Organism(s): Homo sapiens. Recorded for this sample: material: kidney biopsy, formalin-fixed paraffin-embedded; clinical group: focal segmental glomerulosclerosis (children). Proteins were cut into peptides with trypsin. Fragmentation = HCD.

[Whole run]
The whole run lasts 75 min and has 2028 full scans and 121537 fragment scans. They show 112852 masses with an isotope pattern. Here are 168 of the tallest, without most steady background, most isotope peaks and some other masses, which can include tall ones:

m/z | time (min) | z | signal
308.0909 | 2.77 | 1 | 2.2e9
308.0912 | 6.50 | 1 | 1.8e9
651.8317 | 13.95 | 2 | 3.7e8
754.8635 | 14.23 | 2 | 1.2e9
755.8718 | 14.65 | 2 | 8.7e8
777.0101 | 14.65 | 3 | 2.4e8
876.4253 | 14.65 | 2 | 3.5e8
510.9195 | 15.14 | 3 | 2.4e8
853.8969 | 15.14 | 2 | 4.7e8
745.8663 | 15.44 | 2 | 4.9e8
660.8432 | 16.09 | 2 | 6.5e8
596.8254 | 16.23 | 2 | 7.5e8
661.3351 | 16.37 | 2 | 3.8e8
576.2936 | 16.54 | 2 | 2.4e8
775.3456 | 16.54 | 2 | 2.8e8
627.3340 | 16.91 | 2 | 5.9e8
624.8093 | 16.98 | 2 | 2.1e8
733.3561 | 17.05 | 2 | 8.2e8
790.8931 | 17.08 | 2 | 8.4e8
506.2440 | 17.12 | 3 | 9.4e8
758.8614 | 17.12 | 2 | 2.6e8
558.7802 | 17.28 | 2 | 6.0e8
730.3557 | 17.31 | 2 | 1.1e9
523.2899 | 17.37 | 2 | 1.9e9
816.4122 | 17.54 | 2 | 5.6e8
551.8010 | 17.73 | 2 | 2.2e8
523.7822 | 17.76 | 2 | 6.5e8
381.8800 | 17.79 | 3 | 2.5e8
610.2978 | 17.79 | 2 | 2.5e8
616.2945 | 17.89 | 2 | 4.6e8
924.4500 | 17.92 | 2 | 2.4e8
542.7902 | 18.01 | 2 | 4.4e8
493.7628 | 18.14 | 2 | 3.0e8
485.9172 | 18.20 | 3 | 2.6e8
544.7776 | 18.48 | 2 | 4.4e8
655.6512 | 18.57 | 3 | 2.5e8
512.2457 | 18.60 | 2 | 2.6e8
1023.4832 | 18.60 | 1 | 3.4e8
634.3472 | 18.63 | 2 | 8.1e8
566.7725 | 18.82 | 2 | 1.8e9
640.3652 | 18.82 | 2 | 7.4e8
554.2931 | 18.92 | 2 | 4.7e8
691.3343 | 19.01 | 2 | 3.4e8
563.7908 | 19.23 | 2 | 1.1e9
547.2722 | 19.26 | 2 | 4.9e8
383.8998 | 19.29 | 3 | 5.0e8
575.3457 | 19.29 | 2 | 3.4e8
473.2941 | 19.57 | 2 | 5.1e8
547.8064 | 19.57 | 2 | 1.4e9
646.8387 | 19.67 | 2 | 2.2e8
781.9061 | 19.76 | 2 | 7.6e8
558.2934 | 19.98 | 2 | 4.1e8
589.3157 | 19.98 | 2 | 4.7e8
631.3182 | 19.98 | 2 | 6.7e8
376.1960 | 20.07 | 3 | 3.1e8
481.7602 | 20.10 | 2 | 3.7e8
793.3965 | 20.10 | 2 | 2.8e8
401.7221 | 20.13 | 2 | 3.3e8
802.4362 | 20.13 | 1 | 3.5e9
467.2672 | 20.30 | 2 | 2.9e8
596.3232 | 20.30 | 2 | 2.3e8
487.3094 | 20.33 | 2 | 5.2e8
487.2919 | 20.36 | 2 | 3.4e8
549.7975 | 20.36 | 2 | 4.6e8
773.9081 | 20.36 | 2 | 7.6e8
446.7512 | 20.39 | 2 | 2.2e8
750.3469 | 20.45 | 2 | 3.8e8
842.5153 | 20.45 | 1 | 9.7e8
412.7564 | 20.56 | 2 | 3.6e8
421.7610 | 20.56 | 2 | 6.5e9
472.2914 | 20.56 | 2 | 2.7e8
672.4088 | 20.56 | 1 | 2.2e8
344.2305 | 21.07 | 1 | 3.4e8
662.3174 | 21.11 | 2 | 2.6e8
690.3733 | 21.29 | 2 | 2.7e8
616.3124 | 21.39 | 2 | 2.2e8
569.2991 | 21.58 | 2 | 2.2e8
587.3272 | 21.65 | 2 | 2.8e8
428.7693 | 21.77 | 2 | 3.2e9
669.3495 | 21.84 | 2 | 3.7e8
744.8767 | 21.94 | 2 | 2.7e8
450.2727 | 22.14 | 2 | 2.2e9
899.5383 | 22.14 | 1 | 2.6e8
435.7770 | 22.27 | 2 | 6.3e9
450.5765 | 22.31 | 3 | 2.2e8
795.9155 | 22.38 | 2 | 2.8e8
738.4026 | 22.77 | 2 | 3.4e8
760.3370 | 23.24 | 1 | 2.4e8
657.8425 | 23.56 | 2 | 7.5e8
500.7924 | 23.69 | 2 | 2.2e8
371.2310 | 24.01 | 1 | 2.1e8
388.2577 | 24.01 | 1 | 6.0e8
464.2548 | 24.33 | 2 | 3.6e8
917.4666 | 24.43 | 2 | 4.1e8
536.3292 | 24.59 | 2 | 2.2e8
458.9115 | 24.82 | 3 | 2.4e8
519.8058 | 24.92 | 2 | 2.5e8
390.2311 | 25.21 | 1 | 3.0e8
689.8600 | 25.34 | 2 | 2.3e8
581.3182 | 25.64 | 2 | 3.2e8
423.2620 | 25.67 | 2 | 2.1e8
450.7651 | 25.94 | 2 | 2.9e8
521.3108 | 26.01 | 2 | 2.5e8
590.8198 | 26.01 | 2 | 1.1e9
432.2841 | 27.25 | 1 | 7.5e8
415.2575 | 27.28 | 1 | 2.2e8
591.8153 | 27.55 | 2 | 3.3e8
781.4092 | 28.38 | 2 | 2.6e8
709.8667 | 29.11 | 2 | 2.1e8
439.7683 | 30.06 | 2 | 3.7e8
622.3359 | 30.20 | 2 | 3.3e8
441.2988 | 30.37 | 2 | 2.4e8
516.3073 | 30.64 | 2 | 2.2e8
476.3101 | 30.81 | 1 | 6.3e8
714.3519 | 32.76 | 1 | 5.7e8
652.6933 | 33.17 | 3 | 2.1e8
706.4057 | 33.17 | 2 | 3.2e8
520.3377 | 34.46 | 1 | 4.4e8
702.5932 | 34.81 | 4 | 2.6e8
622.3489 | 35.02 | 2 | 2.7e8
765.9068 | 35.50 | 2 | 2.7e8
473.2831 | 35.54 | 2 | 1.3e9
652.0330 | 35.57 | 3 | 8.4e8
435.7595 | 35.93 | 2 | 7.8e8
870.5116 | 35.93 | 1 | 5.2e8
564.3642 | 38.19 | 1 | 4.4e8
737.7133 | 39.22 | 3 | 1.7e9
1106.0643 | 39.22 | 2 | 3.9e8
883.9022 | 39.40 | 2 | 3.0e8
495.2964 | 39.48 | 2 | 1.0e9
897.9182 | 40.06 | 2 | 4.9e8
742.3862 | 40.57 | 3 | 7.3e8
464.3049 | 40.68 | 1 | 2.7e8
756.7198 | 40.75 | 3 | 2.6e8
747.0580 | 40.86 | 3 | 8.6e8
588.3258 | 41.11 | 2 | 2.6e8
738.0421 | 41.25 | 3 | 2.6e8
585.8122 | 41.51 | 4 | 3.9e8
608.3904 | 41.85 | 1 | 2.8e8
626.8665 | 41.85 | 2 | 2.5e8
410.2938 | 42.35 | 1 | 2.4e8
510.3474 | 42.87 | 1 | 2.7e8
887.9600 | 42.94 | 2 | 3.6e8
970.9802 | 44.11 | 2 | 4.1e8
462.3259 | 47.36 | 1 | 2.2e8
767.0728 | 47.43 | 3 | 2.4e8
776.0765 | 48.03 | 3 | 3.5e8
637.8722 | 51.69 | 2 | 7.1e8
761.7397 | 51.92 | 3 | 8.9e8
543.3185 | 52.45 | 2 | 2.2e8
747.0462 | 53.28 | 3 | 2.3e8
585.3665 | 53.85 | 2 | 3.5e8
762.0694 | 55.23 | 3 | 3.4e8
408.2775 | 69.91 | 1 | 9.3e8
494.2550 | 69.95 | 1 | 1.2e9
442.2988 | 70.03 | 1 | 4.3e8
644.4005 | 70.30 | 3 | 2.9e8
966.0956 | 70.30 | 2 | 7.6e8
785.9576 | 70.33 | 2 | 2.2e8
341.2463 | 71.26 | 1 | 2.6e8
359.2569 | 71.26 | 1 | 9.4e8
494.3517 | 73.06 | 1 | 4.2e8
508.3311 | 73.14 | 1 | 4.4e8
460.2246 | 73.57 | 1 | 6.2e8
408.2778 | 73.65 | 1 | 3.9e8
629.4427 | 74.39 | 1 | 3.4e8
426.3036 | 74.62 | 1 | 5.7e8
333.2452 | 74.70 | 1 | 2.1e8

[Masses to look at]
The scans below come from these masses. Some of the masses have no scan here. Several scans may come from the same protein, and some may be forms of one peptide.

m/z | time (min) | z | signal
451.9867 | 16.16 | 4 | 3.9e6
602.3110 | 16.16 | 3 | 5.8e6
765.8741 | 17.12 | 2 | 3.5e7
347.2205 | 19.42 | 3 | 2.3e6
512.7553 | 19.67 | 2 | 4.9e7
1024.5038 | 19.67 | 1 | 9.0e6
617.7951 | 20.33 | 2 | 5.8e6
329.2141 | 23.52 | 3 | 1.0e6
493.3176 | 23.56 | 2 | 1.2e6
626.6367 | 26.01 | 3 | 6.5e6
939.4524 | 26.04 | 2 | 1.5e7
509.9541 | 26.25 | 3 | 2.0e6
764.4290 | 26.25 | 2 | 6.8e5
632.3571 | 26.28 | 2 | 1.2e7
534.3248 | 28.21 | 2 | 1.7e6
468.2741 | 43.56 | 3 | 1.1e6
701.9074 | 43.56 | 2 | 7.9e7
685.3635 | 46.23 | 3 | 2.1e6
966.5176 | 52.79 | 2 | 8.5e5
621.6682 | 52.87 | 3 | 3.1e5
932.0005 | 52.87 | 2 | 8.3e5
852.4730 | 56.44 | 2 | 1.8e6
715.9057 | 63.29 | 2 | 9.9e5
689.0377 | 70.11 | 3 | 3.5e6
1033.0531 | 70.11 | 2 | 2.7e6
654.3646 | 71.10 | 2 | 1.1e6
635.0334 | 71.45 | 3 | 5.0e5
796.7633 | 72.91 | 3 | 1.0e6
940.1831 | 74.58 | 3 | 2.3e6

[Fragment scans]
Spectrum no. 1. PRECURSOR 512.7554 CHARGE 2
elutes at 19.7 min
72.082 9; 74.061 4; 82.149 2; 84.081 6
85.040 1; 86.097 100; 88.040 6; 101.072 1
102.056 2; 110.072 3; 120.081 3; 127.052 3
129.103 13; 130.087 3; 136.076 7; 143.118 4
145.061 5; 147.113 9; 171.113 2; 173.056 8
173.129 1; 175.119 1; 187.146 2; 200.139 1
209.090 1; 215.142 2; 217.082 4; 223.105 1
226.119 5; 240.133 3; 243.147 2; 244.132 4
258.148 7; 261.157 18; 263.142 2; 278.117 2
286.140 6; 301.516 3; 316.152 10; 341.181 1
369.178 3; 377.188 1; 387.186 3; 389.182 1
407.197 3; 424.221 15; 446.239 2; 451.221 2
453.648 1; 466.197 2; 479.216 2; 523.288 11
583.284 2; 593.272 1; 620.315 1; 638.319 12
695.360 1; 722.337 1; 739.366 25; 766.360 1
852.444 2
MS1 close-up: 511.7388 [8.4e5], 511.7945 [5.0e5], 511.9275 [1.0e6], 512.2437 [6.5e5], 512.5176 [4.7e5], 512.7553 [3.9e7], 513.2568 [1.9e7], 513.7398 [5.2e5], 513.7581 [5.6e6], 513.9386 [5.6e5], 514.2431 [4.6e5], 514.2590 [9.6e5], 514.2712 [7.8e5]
Proposed peptide: DGLTDVYNK
P(correct): 99%
Protein: Acetyl-CoA acetyltransferase, mitochondrial (ACAT1, P24752)
Annotation: 147.11 = y_1 +K; 261.16 = y_2 +N; 424.22 = y_3 +Y; 523.29 = y_4 +V; 638.32 = y_5 +D; 739.37 = y_6 +T; 852.44 = y_7 +L; 173.06 = b_2 +DG; 286.14 = b_3 +L; 387.19 = b_4 +T; 129.10 = y_1-H2O; 130.09 = y_1-NH3; 243.15 = y_2-H2O; 244.13 = y_2-NH3; 407.20 = y_3-NH3; 722.34 = y_6-NH3; 446.24 = y_8-H2O^2; 369.18 = b_4-H2O; 88.04 = a_1; 145.06 = a_2; 258.15 = a_3; 143.12 = internal GL-CO; 171.11 = internal GL; 187.15 = internal LT-CO; 215.14 = internal LT; 217.08 = internal TD; 263.14 = internal VY; 316.15 = internal TDV; 479.22 = internal TDVY; 72.08 = immonium V; 74.06 = immonium T; 84.08 = immonium K-NH3; 86.10 = immonium L/I; 136.08 = immonium Y

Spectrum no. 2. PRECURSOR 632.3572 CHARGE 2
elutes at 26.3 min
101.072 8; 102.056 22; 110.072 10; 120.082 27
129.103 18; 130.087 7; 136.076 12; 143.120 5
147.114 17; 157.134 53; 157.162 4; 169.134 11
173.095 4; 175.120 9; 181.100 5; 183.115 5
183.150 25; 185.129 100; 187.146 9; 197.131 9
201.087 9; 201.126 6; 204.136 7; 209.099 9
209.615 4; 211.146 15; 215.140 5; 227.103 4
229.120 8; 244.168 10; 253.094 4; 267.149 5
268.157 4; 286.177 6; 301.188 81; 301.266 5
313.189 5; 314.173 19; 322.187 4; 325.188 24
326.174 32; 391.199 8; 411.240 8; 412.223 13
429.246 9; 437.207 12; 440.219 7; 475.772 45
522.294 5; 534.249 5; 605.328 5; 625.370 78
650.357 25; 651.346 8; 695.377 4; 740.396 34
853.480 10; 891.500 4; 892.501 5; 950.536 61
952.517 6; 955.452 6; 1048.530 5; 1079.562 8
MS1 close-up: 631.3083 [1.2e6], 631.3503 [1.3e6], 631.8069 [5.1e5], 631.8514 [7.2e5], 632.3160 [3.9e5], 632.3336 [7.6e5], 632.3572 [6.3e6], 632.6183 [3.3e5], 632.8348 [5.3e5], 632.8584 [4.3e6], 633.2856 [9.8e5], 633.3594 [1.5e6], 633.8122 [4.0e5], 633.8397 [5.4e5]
Proposed peptide: LAEPLDPVQPGK
P(correct): 99%
Protein: Cytoplasmic aconitate hydratase (ACO1, P21399)
Annotation: 147.11 = y_1 +K; 204.14 = y_2 +G; 301.19 = y_3 +P; 429.25 = y_4 +Q; 625.37 = y_6 +PV; 313.19 = y_6^2; 740.40 = y_7 +D; 853.48 = y_8 +L; 950.54 = y_9 +P; 475.77 = y_9^2; 185.13 = b_2 +LA; 314.17 = b_3 +E; 129.10 = y_1-H2O; 130.09 = y_1-NH3; 411.24 = y_4-H2O; 412.22 = y_4-NH3; 157.13 = a_2; 286.18 = a_3; 169.13 = internal PV-CO; 173.10 = internal AE-CO; 183.15 = internal PL-CO; 197.13 = internal PV; 201.09 = internal AE; 201.13 = internal LD-CO; 211.15 = internal PL; 227.10 = internal EP; 229.12 = internal LD; 325.19 = internal PVQ; 326.17 = internal PLD; 440.22 = internal DPVQ; 522.29 = internal PLDPV; 650.36 = internal PLDPVQ; 101.07 = immonium Q; 102.06 = immonium E

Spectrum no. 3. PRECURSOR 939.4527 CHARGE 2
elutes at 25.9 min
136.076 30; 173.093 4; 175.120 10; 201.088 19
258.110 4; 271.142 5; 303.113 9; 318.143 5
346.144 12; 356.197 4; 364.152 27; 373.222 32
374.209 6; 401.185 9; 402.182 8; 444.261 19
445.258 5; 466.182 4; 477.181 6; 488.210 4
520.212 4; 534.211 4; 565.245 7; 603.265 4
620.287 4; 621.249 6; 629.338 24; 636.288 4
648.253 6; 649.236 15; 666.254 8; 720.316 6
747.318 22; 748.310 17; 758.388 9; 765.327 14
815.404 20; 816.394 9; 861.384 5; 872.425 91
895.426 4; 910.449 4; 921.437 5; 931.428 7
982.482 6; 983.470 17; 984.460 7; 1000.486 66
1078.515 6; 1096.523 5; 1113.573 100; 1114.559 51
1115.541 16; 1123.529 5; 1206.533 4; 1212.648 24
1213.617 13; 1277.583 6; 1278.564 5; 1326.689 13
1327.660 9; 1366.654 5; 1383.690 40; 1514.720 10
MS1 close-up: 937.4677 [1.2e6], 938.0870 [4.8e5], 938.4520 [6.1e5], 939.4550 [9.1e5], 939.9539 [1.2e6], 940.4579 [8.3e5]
Proposed peptide: EAYMGNVLQGGEGQAPTR
P(correct): 99%
Protein: Acetyl-CoA acetyltransferase, mitochondrial (ACAT1, P24752)
Annotation: 175.12 = y_1 +R; 373.22 = y_3 +PT; 444.26 = y_4 +A; 629.34 = y_6 +GQ; 758.39 = y_7 +E; 815.40 = y_8 +G; 872.43 = y_9 +G; 1000.49 = y_10 +Q; 1113.57 = y_11 +L; 1212.65 = y_12 +V; 1326.69 = y_13 +N; 1383.69 = y_14 +G; 201.09 = b_2 +EA; 364.15 = b_3 +Y; 666.25 = b_6 +MGN; 765.33 = b_7 +V; 356.20 = y_3-NH3; 982.48 = y_10-H2O; 983.47 = y_10-NH3; 346.14 = b_3-H2O; 477.18 = b_4-H2O; 534.21 = b_5-H2O; 648.25 = b_6-H2O; 649.24 = b_6-NH3; 747.32 = b_7-H2O; 748.31 = b_7-NH3; 861.38 = b_8-NH3; 173.09 = a_2; 271.14 = internal GNV; 303.11 = internal MGN; 402.18 = internal MGNV; 136.08 = immonium Y

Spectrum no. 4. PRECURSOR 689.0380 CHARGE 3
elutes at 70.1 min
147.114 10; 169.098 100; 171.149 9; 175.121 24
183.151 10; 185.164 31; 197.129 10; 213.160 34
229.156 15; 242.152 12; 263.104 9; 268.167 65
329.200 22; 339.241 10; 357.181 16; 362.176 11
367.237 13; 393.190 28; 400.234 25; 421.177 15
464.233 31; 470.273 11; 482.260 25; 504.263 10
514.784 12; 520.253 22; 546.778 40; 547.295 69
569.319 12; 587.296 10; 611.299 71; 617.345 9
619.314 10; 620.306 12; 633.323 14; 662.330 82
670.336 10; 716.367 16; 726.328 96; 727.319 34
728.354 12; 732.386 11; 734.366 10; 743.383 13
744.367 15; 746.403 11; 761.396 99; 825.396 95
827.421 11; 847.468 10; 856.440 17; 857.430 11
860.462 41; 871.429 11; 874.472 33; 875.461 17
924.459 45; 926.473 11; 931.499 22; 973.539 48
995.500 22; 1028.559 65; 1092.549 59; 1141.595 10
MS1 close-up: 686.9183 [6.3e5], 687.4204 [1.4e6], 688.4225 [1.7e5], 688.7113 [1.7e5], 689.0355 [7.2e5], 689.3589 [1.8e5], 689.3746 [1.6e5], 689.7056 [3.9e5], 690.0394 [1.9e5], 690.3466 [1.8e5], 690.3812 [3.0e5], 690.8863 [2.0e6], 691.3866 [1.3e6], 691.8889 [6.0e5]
Proposed peptide: VILQDFTGVPAVVDFAAM[Oxidation]R
P(correct): 99%
Protein: Cytoplasmic aconitate hydratase (ACO1, P21399)
Annotation: 175.12 = y_1 +R; 393.19 = y_3 +AM[Oxidation]; 464.23 = y_4 +A; 611.30 = y_5 +F; 726.33 = y_6 +D; 825.40 = y_7 +V; 924.46 = y_8 +V; 995.50 = y_9 +A; 1092.55 = y_10 +P; 546.78 = y_10^2; 213.16 = b_2 +VI; 569.32 = b_5 +LQD; 874.47 = b_8 +FTG; 973.54 = b_9 +V; 400.23 = y_4-CH4SO; 662.33 = y_6-CH4SO; 761.40 = y_7-CH4SO; 860.46 = y_8-CH4SO; 931.50 = y_9-CH4SO; 1028.56 = y_10-CH4SO; 514.78 = y_10-CH4SO^2; 587.30 = y_11-H2O^2; 856.44 = b_8-H2O; 857.43 = b_8-NH3; 185.16 = a_2; 169.10 = internal PA; 197.13 = internal VP; 242.15 = internal LQ; 263.10 = internal DF; 268.17 = internal VPA; 367.24 = internal VPAV; 482.26 = internal PAVVD

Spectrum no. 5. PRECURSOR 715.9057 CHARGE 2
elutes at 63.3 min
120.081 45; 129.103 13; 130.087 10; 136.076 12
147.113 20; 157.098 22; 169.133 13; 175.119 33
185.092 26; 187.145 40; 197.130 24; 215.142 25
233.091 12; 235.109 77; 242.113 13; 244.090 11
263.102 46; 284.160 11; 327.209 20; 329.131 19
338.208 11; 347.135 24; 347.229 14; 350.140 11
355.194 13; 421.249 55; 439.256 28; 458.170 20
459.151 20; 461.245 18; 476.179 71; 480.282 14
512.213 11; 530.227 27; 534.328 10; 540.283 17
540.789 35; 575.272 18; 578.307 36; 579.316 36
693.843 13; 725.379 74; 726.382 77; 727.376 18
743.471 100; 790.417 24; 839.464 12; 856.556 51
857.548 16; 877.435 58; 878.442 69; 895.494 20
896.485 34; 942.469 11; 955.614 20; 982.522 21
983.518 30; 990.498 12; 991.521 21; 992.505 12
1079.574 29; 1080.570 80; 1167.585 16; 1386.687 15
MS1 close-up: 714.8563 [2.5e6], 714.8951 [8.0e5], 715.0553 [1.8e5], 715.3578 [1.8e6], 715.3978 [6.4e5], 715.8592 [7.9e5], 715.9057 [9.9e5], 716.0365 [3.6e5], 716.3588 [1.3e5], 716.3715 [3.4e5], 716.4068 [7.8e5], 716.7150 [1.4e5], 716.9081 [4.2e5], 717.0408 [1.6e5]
Proposed peptide: [Formyl]-FGNEVIPVTVTVK
P(correct): 70%
Also possible: none of these [30%]
Protein: Acetyl-CoA acetyltransferase, mitochondrial (ACAT1, P24752), if the peptide is right
Annotation: 147.11 = y_1 +K; 347.23 = y_3 +TV; 743.47 = y_7; 856.56 = y_8 +I; 955.61 = y_9 +V; 233.09 = b_2 +[Formyl]-FG; 347.14 = b_3 +N; 476.18 = b_4 +E; 129.10 = y_1-H2O; 130.09 = y_1-NH3; 534.33 = y_10-NH3^2; 329.13 = b_3-H2O; 458.17 = b_4-H2O; 459.15 = b_4-NH3; 1167.59 = b_11-H2O; 439.26 = internal EVIP; 120.08 = immonium F

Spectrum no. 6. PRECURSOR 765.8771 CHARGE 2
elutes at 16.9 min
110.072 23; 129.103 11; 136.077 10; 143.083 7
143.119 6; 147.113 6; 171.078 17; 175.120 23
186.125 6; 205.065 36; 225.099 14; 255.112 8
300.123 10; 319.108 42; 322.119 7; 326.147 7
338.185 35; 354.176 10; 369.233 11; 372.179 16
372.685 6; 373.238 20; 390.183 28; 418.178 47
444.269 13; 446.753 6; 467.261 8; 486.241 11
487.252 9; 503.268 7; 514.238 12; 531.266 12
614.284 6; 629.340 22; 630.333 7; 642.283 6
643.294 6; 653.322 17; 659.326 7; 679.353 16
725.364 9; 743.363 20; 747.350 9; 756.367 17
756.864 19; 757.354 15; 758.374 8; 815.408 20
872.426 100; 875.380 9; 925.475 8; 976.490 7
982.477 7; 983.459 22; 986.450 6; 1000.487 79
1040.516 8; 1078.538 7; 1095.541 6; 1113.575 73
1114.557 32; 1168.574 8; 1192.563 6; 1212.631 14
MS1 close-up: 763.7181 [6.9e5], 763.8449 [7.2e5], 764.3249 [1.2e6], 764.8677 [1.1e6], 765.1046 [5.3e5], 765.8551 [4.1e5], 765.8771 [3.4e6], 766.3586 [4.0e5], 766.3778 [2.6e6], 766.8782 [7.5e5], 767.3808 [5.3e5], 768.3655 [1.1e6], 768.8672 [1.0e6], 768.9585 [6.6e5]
Against scan 3, the neutral mass is about 347.15 Da lighter. The peaks in common include that scan's y_1, y_6, y_8, y_9, y_10, y_11 and y_12. Moved by the same mass: that scan's b_6 to 319.11 (b_3 here), b_7 to 418.18 (b_4 here).
Proposed peptide: M[Oxidation]GNVLQGGEGQAPTR
P(correct): 99%
Protein: Acetyl-CoA acetyltransferase, mitochondrial (ACAT1, P24752)
Annotation: 175.12 = y_1 +R; 629.34 = y_6; 815.41 = y_8 +GE; 872.43 = y_9 +G; 1000.49 = y_10 +Q; 1113.58 = y_11 +L; 1212.63 = y_12 +V; 205.07 = b_2 +M[Oxidation]G; 319.11 = b_3 +N; 418.18 = b_4 +V; 531.27 = b_5 +L; 659.33 = b_6 +Q; 982.48 = y_10-H2O; 983.46 = y_10-NH3; 255.11 = b_3-CH4SO; 467.26 = b_5-CH4SO; 514.24 = b_5-NH3; 390.18 = a_4; 503.27 = a_5; 756.86 = precursor-H2O^2; 757.35 = precursor-NH3^2

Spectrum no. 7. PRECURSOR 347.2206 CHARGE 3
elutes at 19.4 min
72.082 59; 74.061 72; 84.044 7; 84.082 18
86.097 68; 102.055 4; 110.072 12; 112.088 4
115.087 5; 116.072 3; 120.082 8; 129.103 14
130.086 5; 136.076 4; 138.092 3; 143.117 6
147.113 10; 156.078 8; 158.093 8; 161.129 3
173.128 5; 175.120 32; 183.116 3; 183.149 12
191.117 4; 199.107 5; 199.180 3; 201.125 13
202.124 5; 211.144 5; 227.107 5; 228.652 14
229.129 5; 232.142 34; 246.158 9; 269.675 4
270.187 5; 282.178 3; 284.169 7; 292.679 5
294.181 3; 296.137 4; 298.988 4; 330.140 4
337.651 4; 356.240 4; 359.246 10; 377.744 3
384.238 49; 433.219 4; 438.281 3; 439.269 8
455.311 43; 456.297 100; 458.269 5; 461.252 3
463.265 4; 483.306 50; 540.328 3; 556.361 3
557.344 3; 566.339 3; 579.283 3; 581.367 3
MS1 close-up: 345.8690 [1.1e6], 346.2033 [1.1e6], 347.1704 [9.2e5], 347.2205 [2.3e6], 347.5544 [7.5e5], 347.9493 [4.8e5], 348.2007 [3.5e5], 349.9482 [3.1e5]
Proposed peptide: RLNVTPLAR
P(correct): 99%
Protein: Acetyl-CoA acetyltransferase, mitochondrial (ACAT1, P24752)
Annotation: 175.12 = y_1 +R; 246.16 = y_2 +A; 359.25 = y_3 +L; 456.30 = y_4 +P; 228.65 = y_4^2; 557.34 = y_5 +T; 384.24 = b_3 +RLN; 483.31 = b_4 +V; 292.68 = b_5^2 +T; 158.09 = y_1-NH3; 229.13 = y_2-NH3; 439.27 = y_4-NH3; 566.34 = b_5-H2O; 284.17 = b_5-NH3^2; 356.24 = a_3; 455.31 = a_4; 173.13 = internal VT-CO; 183.12 = internal VT-H2O; 183.15 = internal PL-CO; 199.11 = internal TP; 201.13 = internal VT; 211.14 = internal PL; 72.08 = immonium V; 74.06 = immonium T; 86.10 = immonium L/I; 112.09 = immonium R-NH3

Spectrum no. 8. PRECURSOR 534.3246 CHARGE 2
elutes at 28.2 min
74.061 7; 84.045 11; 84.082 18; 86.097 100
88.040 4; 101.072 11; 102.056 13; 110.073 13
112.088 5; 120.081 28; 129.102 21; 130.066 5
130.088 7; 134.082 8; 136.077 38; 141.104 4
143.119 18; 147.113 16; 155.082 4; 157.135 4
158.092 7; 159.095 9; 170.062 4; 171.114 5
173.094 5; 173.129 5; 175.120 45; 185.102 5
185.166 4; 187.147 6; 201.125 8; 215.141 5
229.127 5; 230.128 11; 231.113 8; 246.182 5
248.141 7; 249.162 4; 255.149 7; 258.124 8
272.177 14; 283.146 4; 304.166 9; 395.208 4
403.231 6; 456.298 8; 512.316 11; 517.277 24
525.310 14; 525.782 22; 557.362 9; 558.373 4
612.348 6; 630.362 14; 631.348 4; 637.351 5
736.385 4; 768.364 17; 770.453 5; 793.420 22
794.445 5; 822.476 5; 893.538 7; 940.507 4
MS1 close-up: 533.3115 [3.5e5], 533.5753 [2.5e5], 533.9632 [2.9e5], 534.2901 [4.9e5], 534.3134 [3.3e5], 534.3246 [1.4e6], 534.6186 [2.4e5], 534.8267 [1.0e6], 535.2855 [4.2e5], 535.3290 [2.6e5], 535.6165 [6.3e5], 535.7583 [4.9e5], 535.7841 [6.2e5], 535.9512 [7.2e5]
Proposed peptide: [Formyl]-RLNVTPLAR
P(correct): 70%
Also possible: none of these [30%]
Protein: Acetyl-CoA acetyltransferase, mitochondrial (ACAT1, P24752), if the peptide is right
Annotation: 175.12 = y_1 +R; 456.30 = y_4 +PLA; 770.45 = y_7 +NVT; 185.10 = b_1 +[Formyl]-R; 612.35 = b_5; 822.48 = b_7 +PL; 893.54 = b_8 +A; 158.09 = y_1-NH3; 229.13 = y_2-NH3; 395.21 = b_3-NH3; 403.23 = b_7-NH3^2; 525.31 = precursor-H2O^2; 74.06 = immonium T; 86.10 = immonium L/I; 112.09 = immonium R-NH3

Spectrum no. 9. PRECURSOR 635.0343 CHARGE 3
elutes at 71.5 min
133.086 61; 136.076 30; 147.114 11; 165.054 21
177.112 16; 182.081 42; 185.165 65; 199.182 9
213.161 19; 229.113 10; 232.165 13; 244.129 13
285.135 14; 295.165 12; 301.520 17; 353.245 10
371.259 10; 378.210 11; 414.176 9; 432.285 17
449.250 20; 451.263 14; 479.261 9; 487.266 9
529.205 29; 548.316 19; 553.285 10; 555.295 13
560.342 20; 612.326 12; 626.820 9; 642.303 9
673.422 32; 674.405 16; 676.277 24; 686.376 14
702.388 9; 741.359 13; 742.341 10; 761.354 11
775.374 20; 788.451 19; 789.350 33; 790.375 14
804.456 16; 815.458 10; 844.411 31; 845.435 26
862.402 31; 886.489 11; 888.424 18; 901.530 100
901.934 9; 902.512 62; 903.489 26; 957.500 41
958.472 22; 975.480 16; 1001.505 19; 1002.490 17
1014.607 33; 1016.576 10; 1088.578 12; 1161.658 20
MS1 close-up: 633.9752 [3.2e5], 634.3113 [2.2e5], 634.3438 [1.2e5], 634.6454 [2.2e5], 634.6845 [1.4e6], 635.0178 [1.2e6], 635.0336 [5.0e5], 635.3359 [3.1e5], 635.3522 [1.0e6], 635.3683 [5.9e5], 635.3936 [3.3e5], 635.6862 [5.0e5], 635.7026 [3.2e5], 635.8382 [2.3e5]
Proposed peptide: [Formyl]-HIVAVLPEIDPVLFQGK
P(correct): 40%
Also possible: none of these [60%]
Protein: N-acetyl-D-glucosamine kinase (NAGK, Q9UJ70), if the peptide is right
Annotation: 147.11 = y_1 +K; 479.26 = y_4 +FQG; 788.45 = y_7 +PVL; 903.49 = y_8 +D; 1016.58 = y_9 +I; 378.21 = b_3 +[Formyl]-HIV; 449.25 = b_4 +A; 548.32 = b_5 +V; 804.46 = y_15-NH3^2

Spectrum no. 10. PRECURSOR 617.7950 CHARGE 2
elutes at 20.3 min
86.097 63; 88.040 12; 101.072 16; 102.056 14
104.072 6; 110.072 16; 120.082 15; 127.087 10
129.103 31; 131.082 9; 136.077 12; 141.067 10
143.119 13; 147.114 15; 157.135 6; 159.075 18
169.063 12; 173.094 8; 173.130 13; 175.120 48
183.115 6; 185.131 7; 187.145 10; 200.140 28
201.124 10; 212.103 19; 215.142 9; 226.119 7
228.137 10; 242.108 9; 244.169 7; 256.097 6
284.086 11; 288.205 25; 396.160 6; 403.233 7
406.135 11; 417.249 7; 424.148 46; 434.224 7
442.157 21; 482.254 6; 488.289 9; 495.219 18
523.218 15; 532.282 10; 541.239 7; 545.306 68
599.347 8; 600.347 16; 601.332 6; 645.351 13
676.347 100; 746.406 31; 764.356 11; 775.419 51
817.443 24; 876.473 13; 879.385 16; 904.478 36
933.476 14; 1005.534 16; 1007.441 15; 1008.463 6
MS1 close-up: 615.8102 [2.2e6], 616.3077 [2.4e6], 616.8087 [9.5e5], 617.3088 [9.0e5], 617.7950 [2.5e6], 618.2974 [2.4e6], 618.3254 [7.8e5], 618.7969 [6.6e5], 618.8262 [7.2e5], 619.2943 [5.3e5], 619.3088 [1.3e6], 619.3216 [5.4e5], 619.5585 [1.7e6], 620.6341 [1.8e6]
Proposed peptide: NLQDAMQVC[Carbamidomethyl]R
P(correct): 99%
Protein: T-complex protein 1 subunit gamma (CCT3, P49368)
Annotation: 175.12 = y_1 +R; 434.22 = y_3 +VC[Carbamidomethyl]; 764.36 = y_6 +AMQ; 879.39 = y_7 +D; 1007.44 = y_8 +Q; 228.14 = b_2 +NL; 495.22 = y_8-H2O^2; 200.14 = a_2; 86.10 = immonium L/I; 88.04 = immonium D; 101.07 = immonium Q
Likely co-fragmented peptide: ASATSATLELDR/2 at m/z 617.82, with 403.23 = y_3; 746.41 = y_6; 817.44 = y_7; 904.48 = y_8

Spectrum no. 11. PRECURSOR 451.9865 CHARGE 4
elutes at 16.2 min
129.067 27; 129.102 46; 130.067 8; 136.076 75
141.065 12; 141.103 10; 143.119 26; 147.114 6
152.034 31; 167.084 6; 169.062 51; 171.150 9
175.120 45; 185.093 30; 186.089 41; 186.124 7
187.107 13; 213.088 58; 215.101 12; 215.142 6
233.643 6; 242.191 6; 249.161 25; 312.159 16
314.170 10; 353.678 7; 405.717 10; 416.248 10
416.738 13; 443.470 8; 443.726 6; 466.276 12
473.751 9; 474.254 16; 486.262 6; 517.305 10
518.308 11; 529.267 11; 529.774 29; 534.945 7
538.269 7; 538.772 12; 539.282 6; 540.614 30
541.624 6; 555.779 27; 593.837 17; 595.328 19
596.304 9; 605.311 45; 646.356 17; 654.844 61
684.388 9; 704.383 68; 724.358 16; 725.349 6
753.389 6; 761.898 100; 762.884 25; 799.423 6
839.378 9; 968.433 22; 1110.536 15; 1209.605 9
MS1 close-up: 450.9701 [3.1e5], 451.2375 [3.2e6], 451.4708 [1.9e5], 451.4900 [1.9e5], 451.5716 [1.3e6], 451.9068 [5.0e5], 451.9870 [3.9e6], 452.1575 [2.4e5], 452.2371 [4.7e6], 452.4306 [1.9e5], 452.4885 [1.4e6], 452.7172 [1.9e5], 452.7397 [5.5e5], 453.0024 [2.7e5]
Proposed peptide: GQPDVVVK[Methyl]EDEEYKR
P(correct): 90%
Protein: Acetyl-CoA acetyltransferase, mitochondrial (ACAT1, P24752)
Annotation: 175.12 = y_1 +R; 466.28 = y_3 +YK; 233.64 = y_3^2; 595.33 = y_4 +E; 724.36 = y_5 +E; 839.38 = y_6 +D; 968.43 = y_7 +E; 1110.54 = y_8 +K[Methyl]; 555.78 = y_8^2; 1209.61 = y_9 +V; 605.31 = y_9^2; 654.84 = y_10^2 +V; 704.38 = y_11^2 +V; 761.90 = y_12^2 +D; 540.61 = y_13^3 +P; 186.09 = b_2 +GQ; 596.30 = b_6; 353.68 = y_5-H2O^2; 753.39 = y_12-NH3^2; 169.06 = b_2-NH3; 185.09 = internal PD-CO; 187.11 = internal DV-CO; 213.09 = internal PD; 215.10 = internal DV; 314.17 = internal DVV; 136.08 = immonium Y

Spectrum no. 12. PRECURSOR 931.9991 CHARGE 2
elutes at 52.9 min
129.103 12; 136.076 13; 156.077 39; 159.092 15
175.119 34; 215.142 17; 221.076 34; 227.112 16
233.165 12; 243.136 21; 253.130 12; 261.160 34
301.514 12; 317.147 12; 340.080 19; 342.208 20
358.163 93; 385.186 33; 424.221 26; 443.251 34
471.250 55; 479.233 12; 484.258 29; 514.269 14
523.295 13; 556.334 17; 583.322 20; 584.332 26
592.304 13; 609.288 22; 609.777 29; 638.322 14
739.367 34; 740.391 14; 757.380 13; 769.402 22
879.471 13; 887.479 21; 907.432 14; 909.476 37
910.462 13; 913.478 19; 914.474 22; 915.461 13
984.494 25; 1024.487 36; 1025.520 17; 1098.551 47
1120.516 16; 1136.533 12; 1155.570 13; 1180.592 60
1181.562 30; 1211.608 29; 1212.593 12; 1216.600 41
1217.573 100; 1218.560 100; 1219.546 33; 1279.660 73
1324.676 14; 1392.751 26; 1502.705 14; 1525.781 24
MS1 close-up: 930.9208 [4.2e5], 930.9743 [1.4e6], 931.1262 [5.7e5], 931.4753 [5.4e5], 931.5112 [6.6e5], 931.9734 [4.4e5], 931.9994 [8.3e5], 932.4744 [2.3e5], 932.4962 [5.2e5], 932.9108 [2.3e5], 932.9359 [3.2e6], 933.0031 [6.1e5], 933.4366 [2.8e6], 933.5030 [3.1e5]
Against scan 1, the neutral mass is about 838.49 Da heavier. Shared peaks include that scan's y_2, y_3, y_4, y_5 and y_6.
Proposed peptide: LEDLIVK[Formyl]DGLTDVYNK
P(correct): 90%
Protein: Acetyl-CoA acetyltransferase, mitochondrial (ACAT1, P24752)
Annotation: 261.16 = y_2 +NK; 424.22 = y_3 +Y; 523.30 = y_4 +V; 638.32 = y_5 +D; 739.37 = y_6 +T; 909.48 = y_8 +GL; 1024.49 = y_9 +D; 1180.59 = y_10 +K[Formyl]; 1279.66 = y_11 +V; 1392.75 = y_12 +I; 243.14 = b_2 +LE; 358.16 = b_3 +D; 471.25 = b_4 +L; 584.33 = b_5 +I; 129.10 = y_1-H2O; 215.14 = a_2; 443.25 = a_4; 556.33 = a_5; 136.08 = immonium Y

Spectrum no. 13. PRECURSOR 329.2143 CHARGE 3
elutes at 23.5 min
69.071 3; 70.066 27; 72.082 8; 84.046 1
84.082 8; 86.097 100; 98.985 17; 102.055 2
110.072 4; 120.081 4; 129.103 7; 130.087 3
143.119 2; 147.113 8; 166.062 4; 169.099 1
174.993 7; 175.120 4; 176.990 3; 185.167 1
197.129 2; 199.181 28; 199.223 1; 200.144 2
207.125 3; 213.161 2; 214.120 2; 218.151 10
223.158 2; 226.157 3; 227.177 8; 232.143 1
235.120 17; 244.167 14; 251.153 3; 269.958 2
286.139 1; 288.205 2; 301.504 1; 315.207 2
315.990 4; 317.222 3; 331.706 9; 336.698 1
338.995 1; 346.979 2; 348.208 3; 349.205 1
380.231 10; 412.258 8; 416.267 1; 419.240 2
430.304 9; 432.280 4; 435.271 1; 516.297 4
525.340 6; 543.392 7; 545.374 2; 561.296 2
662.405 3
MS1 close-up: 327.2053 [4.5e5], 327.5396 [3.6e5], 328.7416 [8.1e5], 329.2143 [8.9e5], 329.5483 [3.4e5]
Proposed peptide: IIPHLPAPK
P(correct): 99%
Protein: Putative neutrophil cytosol factor 1B (NCF1B, A6NI72) (or a close relative)
Annotation: 147.11 = y_1 +K; 244.17 = y_2 +P; 315.21 = y_3 +A; 412.26 = y_4 +P; 525.34 = y_5 +L; 662.41 = y_6 +H; 331.71 = y_6^2; 380.23 = y_7^2 +P; 227.18 = b_2 +II; 129.10 = y_1-H2O; 130.09 = y_1-NH3; 226.16 = y_2-H2O; 199.18 = a_2; 169.10 = internal PA; 207.13 = internal PH-CO; 223.16 = internal HL-CO; 235.12 = internal PH; 251.15 = internal HL; 348.21 = internal IPH; 419.24 = internal HLPA; 516.30 = internal PHLPA; 70.07 = immonium P; 84.08 = immonium K-NH3; 86.10 = immonium L/I; 110.07 = immonium H

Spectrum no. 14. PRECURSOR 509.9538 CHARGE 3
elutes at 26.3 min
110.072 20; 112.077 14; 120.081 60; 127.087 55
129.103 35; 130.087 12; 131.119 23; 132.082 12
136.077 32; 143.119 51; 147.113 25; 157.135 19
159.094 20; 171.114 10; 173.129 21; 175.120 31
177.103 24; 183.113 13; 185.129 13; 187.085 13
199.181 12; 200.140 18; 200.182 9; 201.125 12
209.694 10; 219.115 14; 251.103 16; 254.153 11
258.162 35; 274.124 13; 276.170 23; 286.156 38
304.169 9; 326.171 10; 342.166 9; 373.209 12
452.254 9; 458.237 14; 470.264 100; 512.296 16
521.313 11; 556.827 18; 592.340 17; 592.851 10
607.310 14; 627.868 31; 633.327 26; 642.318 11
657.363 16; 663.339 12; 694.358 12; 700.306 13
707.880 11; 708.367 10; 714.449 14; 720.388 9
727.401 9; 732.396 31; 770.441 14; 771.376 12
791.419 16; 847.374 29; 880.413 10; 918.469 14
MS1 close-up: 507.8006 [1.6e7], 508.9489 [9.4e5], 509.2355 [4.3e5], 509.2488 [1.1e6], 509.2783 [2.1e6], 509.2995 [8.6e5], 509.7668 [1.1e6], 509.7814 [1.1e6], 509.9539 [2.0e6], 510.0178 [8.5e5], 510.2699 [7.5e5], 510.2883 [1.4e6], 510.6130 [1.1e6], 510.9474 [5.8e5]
Proposed peptide: LC[Carbamidomethyl]AAAASILGK[Methyl]PADR
P(correct): 85%
Also possible: none of these [15%]
Protein: D-dopachrome decarboxylase (DDT, P30046) (or a close relative)
Annotation: 175.12 = y_1 +R; 458.24 = y_4 +PAD; 657.36 = y_6 +GK[Methyl]; 770.44 = y_7 +L; 521.31 = y_10^2 +ASI; 556.83 = y_11^2 +A; 592.34 = y_12^2 +A; 627.87 = y_13^2 +A; 707.88 = y_14^2 +C[Carbamidomethyl]; 274.12 = b_2 +LC[Carbamidomethyl]; 512.30 = y_10-H2O^2

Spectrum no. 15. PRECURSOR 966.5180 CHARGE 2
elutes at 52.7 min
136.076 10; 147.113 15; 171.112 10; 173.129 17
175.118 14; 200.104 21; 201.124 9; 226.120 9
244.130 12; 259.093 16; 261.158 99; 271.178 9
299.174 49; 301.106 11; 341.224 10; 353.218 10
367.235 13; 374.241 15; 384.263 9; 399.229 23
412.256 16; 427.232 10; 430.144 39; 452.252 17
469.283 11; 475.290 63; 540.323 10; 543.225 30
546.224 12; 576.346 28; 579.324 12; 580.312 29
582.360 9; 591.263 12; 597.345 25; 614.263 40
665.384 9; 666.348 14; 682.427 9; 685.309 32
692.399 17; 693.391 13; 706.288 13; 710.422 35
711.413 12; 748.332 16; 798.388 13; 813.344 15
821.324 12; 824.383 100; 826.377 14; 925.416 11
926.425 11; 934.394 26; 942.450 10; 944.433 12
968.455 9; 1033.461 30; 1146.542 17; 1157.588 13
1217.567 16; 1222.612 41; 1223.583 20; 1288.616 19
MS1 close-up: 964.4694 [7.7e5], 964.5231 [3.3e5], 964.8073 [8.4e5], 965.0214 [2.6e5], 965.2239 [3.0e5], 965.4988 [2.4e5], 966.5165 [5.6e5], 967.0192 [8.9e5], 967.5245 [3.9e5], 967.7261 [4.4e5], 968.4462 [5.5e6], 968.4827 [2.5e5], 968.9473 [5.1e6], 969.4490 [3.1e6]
Proposed peptide: QAVLGAGLPISTPC[Trioxidation]TTINK
P(correct): 85%
Also possible: none of these [15%]
Protein: Acetyl-CoA acetyltransferase, mitochondrial (ACAT1, P24752)
Annotation: 147.11 = y_1 +K; 261.16 = y_2 +N; 374.24 = y_3 +I; 475.29 = y_4 +T; 576.35 = y_5 +T; 824.38 = y_7 +PC[Trioxidation]; 925.42 = y_8 +T; 1222.61 = y_11 +PIS; 200.10 = b_2 +QA; 299.17 = b_3 +V; 412.26 = b_4 +L; 469.28 = b_5 +G; 540.32 = b_6 +A; 597.35 = b_7 +G; 710.42 = b_8 +L; 244.13 = y_2-NH3; 452.25 = b_5-NH3; 579.32 = b_7-H2O; 580.31 = b_7-NH3; 692.40 = b_8-H2O; 693.39 = b_8-NH3; 271.18 = a_3; 384.26 = a_4; 682.43 = a_8; 171.11 = internal AV; 173.13 = internal IS-CO; 201.12 = internal IS; 399.23 = internal PIST; 926.43 = y_8 13C

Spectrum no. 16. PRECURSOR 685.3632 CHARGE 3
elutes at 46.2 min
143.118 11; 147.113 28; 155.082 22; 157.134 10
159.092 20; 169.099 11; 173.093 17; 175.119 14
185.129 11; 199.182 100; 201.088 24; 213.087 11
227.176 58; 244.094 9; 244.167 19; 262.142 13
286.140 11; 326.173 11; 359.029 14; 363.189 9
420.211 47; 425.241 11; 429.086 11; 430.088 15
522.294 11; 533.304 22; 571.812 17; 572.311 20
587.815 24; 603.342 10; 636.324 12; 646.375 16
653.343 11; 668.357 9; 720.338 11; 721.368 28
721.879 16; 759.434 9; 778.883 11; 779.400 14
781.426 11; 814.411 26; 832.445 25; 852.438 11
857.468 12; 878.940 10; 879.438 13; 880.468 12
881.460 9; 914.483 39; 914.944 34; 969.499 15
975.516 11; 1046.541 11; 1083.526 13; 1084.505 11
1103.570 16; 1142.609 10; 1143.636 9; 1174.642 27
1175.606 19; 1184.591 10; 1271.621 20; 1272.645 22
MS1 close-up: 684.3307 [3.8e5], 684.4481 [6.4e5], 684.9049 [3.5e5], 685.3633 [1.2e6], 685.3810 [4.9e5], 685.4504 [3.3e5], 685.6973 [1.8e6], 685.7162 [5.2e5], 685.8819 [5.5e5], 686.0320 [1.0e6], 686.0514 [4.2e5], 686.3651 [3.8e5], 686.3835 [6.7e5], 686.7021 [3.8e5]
Proposed peptide: ILAEADGLSTNHWLIGTDK
P(correct): 99%
Protein: N-acetyl-D-glucosamine kinase (NAGK, Q9UJ70)
Annotation: 147.11 = y_1 +K; 262.14 = y_2 +D; 363.19 = y_3 +T; 420.21 = y_4 +G; 646.38 = y_6 +LI; 832.45 = y_7 +W; 969.50 = y_8 +H; 1184.59 = y_10 +TN; 1271.62 = y_11 +S; 636.32 = y_11^2; 721.37 = y_13^2 +GL; 778.88 = y_14^2 +D; 814.41 = y_15^2 +A; 878.94 = y_16^2 +E; 227.18 = b_2 +IL; 173.09 = y_3-H2O^2; 852.44 = b_9-H2O; 199.18 = a_2; 157.13 = internal LA-CO; 185.13 = internal LA; 201.09 = internal AE; 244.09 = internal ADG; 286.14 = internal DGL; 159.09 = immonium W; 879.44 = y_16^2 13C

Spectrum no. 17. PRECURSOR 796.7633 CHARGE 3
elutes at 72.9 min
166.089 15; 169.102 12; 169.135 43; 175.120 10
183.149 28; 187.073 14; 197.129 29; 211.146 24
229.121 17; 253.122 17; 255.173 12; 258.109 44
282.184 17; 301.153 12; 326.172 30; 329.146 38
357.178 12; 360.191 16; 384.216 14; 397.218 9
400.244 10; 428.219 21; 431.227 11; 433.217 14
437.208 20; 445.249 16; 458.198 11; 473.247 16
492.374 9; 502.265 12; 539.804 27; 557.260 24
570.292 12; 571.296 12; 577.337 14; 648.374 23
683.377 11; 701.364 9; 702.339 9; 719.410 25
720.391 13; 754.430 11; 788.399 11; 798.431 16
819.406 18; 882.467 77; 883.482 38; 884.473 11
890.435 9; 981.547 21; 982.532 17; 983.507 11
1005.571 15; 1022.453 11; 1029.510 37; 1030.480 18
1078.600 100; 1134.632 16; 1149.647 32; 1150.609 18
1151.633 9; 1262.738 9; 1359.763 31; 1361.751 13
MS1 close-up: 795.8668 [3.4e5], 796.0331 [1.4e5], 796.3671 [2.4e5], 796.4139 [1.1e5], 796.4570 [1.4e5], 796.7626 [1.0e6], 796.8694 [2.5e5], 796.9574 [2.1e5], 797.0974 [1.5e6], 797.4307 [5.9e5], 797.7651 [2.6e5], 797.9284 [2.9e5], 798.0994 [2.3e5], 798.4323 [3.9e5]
Proposed peptide: ADAAVEPIDFPIAPVYAASMVLK
P(correct): 99%
Protein: Acetyl-CoA acetyltransferase, mitochondrial (ACAT1, P24752)
Annotation: 577.34 = y_5; 648.37 = y_6 +A; 719.41 = y_7 +A; 882.47 = y_8 +Y; 981.55 = y_9 +V; 1078.60 = y_10 +P; 539.80 = y_10^2; 1149.65 = y_11 +A; 1262.74 = y_12 +I; 1359.76 = y_13 +P; 187.07 = b_2 +AD; 258.11 = b_3 +A; 329.15 = b_4 +A; 428.22 = b_5 +V; 557.26 = b_6 +E; 1150.61 = y_22-NH3^2; 301.15 = a_4; 169.14 = internal PV-CO; 183.15 = internal PI-CO; 197.13 = internal PV; 211.15 = internal PI; 229.12 = internal VE; 282.18 = internal PIA; 326.17 = internal VEP; 357.18 = internal DAAV; 360.19 = internal PVY; 431.23 = internal APVY; 502.27 = internal PVYAA; 570.29 = internal PIDFP; 683.38 = internal PIDFPI

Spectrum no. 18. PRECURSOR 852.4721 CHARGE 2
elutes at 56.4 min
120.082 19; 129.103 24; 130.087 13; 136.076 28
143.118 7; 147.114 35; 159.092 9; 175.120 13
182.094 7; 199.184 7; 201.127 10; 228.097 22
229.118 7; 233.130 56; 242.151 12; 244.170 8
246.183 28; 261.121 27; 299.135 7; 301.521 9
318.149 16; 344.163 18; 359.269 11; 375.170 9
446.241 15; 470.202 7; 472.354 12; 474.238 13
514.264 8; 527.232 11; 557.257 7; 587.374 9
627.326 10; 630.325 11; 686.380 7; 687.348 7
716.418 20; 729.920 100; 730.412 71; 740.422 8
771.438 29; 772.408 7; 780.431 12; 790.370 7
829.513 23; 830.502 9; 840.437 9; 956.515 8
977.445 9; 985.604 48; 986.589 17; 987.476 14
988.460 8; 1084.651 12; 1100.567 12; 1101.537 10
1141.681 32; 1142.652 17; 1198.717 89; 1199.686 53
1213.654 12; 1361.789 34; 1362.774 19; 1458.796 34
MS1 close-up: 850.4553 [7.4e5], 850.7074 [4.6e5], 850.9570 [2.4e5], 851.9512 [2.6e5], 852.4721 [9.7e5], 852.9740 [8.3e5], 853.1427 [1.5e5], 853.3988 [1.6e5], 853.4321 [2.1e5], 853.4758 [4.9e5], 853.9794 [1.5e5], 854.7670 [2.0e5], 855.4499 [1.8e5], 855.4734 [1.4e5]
Proposed peptide: GSTPYGGVK[Formyl]LEDLIVK
P(correct): 90%
Protein: Acetyl-CoA acetyltransferase, mitochondrial (ACAT1, P24752)
Annotation: 147.11 = y_1 +K; 246.18 = y_2 +V; 359.27 = y_3 +I; 472.35 = y_4 +L; 587.37 = y_5 +D; 716.42 = y_6 +E; 829.51 = y_7 +L; 985.60 = y_8 +K[Formyl]; 1084.65 = y_9 +V; 1141.68 = y_10 +G; 1198.72 = y_11 +G; 1361.79 = y_12 +Y; 1458.80 = y_13 +P; 729.92 = y_13^2; 780.43 = y_14^2 +T; 129.10 = y_1-H2O; 130.09 = y_1-NH3; 771.44 = y_14-H2O^2; 228.10 = b_3-H2O; 201.13 = internal DL-CO; 229.12 = internal DL; 318.15 = internal PYG; 375.17 = internal PYGG; 474.24 = internal PYGGV; 630.33 = internal PYGGVK[Formyl]; 136.08 = immonium Y

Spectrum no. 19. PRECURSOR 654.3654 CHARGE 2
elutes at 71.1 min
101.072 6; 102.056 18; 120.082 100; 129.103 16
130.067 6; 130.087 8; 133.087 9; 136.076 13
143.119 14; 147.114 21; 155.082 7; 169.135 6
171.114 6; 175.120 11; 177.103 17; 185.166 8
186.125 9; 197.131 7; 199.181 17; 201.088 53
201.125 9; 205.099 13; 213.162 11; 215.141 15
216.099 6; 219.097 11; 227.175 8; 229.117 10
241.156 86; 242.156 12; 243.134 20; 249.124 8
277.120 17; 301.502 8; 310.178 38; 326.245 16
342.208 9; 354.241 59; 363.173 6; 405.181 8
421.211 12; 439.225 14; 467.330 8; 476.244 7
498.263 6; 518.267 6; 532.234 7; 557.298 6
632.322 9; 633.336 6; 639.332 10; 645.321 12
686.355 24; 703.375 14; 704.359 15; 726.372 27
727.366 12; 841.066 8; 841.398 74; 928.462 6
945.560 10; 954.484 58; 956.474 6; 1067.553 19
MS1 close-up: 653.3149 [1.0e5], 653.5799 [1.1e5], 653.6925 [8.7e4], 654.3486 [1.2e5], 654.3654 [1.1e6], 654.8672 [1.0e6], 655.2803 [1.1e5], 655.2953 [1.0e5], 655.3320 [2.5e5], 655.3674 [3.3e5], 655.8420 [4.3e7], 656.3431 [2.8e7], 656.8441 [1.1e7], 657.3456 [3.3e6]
Proposed peptide: [Formyl]-IVLLDSSLEYK
P(correct): 85%
Also possible: none of these [15%]
Protein: T-complex protein 1 subunit gamma (CCT3, P49368)
Annotation: 147.11 = y_1 +K; 310.18 = y_2 +Y; 439.23 = y_3 +E; 639.33 = y_5 +SL; 726.37 = y_6 +S; 841.40 = y_7 +D; 954.48 = y_8 +L; 241.16 = b_2 +[Formyl]-IV; 354.24 = b_3 +L; 467.33 = b_4 +L; 129.10 = y_1-H2O; 130.09 = y_1-NH3; 421.21 = y_3-H2O; 213.16 = a_2; 326.25 = a_3; 199.18 = internal LL-CO; 201.13 = internal SL; 215.14 = internal LE-CO; 227.18 = internal LL; 243.13 = internal LE; 102.06 = immonium E; 136.08 = immonium Y

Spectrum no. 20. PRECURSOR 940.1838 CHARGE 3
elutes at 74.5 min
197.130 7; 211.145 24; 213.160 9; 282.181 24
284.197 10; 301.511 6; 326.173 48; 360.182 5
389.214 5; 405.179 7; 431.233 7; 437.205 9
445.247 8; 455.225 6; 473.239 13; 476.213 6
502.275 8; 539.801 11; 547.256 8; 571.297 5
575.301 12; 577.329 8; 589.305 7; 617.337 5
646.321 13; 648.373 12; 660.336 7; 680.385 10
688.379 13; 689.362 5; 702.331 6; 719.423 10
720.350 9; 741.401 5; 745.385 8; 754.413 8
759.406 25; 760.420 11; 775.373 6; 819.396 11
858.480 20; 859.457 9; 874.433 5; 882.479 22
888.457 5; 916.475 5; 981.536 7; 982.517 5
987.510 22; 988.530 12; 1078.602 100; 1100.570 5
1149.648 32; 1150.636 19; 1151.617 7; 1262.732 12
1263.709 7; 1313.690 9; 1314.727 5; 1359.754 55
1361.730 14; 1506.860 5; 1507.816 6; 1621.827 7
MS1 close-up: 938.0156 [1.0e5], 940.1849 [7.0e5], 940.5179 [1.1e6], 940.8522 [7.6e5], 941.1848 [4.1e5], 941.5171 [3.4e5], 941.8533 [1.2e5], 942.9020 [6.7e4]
Relative to scan 17, this peptide measures about 430.26 Da heavier. Recurring here: that scan's y_7, y_8, y_9, y_10, y_10^2, y_11, y_12 and y_13. Moved by the same mass: that scan's b_2 to 617.34 (b_6 here), b_3 to 688.38 (b_7 here), b_4 to 759.41 (b_8 here), b_5 to 858.48 (b_9 here), b_6 to 987.51 (b_10 here).
Proposed peptide: IVAFADAAVEPIDFPIAPVYAASMVLK
P(correct): 99%
Protein: Acetyl-CoA acetyltransferase, mitochondrial (ACAT1, P24752)
Annotation: 577.33 = y_5; 648.37 = y_6 +A; 719.42 = y_7 +A; 882.48 = y_8 +Y; 981.54 = y_9 +V; 1078.60 = y_10 +P; 539.80 = y_10^2; 1149.65 = y_11 +A; 1262.73 = y_12 +I; 1359.75 = y_13 +P; 680.39 = y_13^2; 1506.86 = y_14 +F; 213.16 = b_2 +IV; 284.20 = b_3 +A; 617.34 = b_6 +FAD; 688.38 = b_7 +A; 759.41 = b_8 +A; 858.48 = b_9 +V; 987.51 = b_10 +E; 859.46 = y_16-NH3^2; 741.40 = b_8-H2O; 197.13 = internal PV; 211.15 = internal PI; 282.18 = internal PIA; 326.17 = internal VEP; 405.18 = internal AFAD; 431.23 = internal APVY; 473.24 = internal PIDF

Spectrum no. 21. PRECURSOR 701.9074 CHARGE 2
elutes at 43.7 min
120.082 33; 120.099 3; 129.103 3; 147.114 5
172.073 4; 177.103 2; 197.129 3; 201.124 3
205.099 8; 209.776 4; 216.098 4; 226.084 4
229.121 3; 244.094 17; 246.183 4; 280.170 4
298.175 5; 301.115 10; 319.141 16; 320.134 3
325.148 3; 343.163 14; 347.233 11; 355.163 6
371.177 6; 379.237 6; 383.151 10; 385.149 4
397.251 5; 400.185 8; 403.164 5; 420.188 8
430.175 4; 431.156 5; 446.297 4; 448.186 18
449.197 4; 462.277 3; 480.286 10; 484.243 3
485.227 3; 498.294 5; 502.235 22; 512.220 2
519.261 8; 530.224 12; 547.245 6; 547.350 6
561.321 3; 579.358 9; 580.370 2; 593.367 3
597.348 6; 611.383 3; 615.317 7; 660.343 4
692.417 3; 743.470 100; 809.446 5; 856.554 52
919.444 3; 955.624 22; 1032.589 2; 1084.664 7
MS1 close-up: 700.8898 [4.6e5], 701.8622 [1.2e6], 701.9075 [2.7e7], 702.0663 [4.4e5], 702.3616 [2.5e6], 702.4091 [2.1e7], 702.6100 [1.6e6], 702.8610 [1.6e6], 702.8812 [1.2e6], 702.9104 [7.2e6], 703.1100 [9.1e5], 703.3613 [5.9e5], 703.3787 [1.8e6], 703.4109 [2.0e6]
Proposed peptide: FGNEVIPVTVTVK
P(correct): 99%
Protein: Acetyl-CoA acetyltransferase, mitochondrial (ACAT1, P24752)
Annotation: 147.11 = y_1 +K; 246.18 = y_2 +V; 347.23 = y_3 +T; 446.30 = y_4 +V; 547.35 = y_5 +T; 743.47 = y_7 +PV; 856.55 = y_8 +I; 955.62 = y_9 +V; 1084.66 = y_10 +E; 205.10 = b_2 +FG; 319.14 = b_3 +N; 448.19 = b_4 +E; 547.25 = b_5 +V; 660.34 = b_6 +I; 129.10 = y_1-H2O; 430.18 = b_4-H2O; 431.16 = b_4-NH3; 530.22 = b_5-NH3; 177.10 = a_2; 420.19 = a_4; 519.26 = a_5; 172.07 = internal GN; 197.13 = internal PV; 201.12 = internal VT; 216.10 = internal NE-CO; 226.08 = internal NE-H2O; 229.12 = internal EV; 244.09 = internal NE; 301.12 = internal GNE; 343.16 = internal NEV; 400.19 = internal GNEV; 498.29 = internal PVTVT; 120.08 = immonium F

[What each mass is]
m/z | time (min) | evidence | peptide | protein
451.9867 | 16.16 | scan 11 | GQPDVVVK[Methyl]EDEEYKR | ACAT1
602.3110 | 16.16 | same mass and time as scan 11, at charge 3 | GQPDVVVK[Methyl]EDEEYKR | ACAT1
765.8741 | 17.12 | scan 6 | M[Oxidation]GNVLQGGEGQAPTR | ACAT1
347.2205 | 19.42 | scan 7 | RLNVTPLAR | ACAT1
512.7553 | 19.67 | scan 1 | DGLTDVYNK | ACAT1
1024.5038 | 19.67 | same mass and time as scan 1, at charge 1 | DGLTDVYNK | ACAT1
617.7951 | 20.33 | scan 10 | NLQDAMQVC[Carbamidomethyl]R | CCT3
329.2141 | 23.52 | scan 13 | IIPHLPAPK | NCF1B (or a close relative)
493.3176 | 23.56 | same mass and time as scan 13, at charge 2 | IIPHLPAPK | NCF1B (or a close relative)
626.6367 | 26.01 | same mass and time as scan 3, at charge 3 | EAYMGNVLQGGEGQAPTR | ACAT1
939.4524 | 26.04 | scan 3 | EAYMGNVLQGGEGQAPTR | ACAT1
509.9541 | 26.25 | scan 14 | LC[Carbamidomethyl]AAAASILGK[Methyl]PADR | DDT (or a close relative)
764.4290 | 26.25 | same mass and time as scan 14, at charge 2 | LC[Carbamidomethyl]AAAASILGK[Methyl]PADR | DDT (or a close relative)
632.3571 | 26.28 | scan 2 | LAEPLDPVQPGK | ACO1
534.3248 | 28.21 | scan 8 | [Formyl]-RLNVTPLAR (uncertain) | ACAT1, if the peptide is right
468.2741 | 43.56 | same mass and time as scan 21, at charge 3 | FGNEVIPVTVTVK | ACAT1
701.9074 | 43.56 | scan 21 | FGNEVIPVTVTVK | ACAT1
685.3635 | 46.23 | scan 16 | ILAEADGLSTNHWLIGTDK | NAGK
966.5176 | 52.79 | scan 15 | QAVLGAGLPISTPC[Trioxidation]TTINK | ACAT1
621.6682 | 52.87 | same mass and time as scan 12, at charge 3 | LEDLIVK[Formyl]DGLTDVYNK | ACAT1
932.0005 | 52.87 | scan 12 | LEDLIVK[Formyl]DGLTDVYNK | ACAT1
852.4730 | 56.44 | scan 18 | GSTPYGGVK[Formyl]LEDLIVK | ACAT1
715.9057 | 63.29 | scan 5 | [Formyl]-FGNEVIPVTVTVK (uncertain) | ACAT1, if the peptide is right
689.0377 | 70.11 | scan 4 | VILQDFTGVPAVVDFAAM[Oxidation]R | ACO1
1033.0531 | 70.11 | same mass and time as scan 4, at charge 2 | VILQDFTGVPAVVDFAAM[Oxidation]R | ACO1
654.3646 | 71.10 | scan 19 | [Formyl]-IVLLDSSLEYK | CCT3
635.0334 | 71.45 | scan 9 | [Formyl]-HIVAVLPEIDPVLFQGK (only a guess) | NAGK, if the peptide is right
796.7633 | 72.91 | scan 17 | ADAAVEPIDFPIAPVYAASMVLK | ACAT1
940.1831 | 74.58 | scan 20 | IVAFADAAVEPIDFPIAPVYAASMVLK | ACAT1

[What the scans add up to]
- Scans 1, 3, 6, 7, 11, 12, 15, 17, 18, 20 and 21: 11 peptides of Acetyl-CoA acetyltransferase, mitochondrial (ACAT1, P24752). These scans cover residues 88-124, 166-190, 231-258 and 303-338 of its 427 residues. Scans 5 and 8 may belong here too.
- Scans 2 and 4: 2 peptides of Cytoplasmic aconitate hydratase (ACO1, P21399). These scans cover residues 8-19 and 83-101 of its 889 residues.
- Scans 10 and 19: 2 peptides of T-complex protein 1 subunit gamma (CCT3, P49368). These scans cover residues 238-248 and 390-399 of its 545 residues.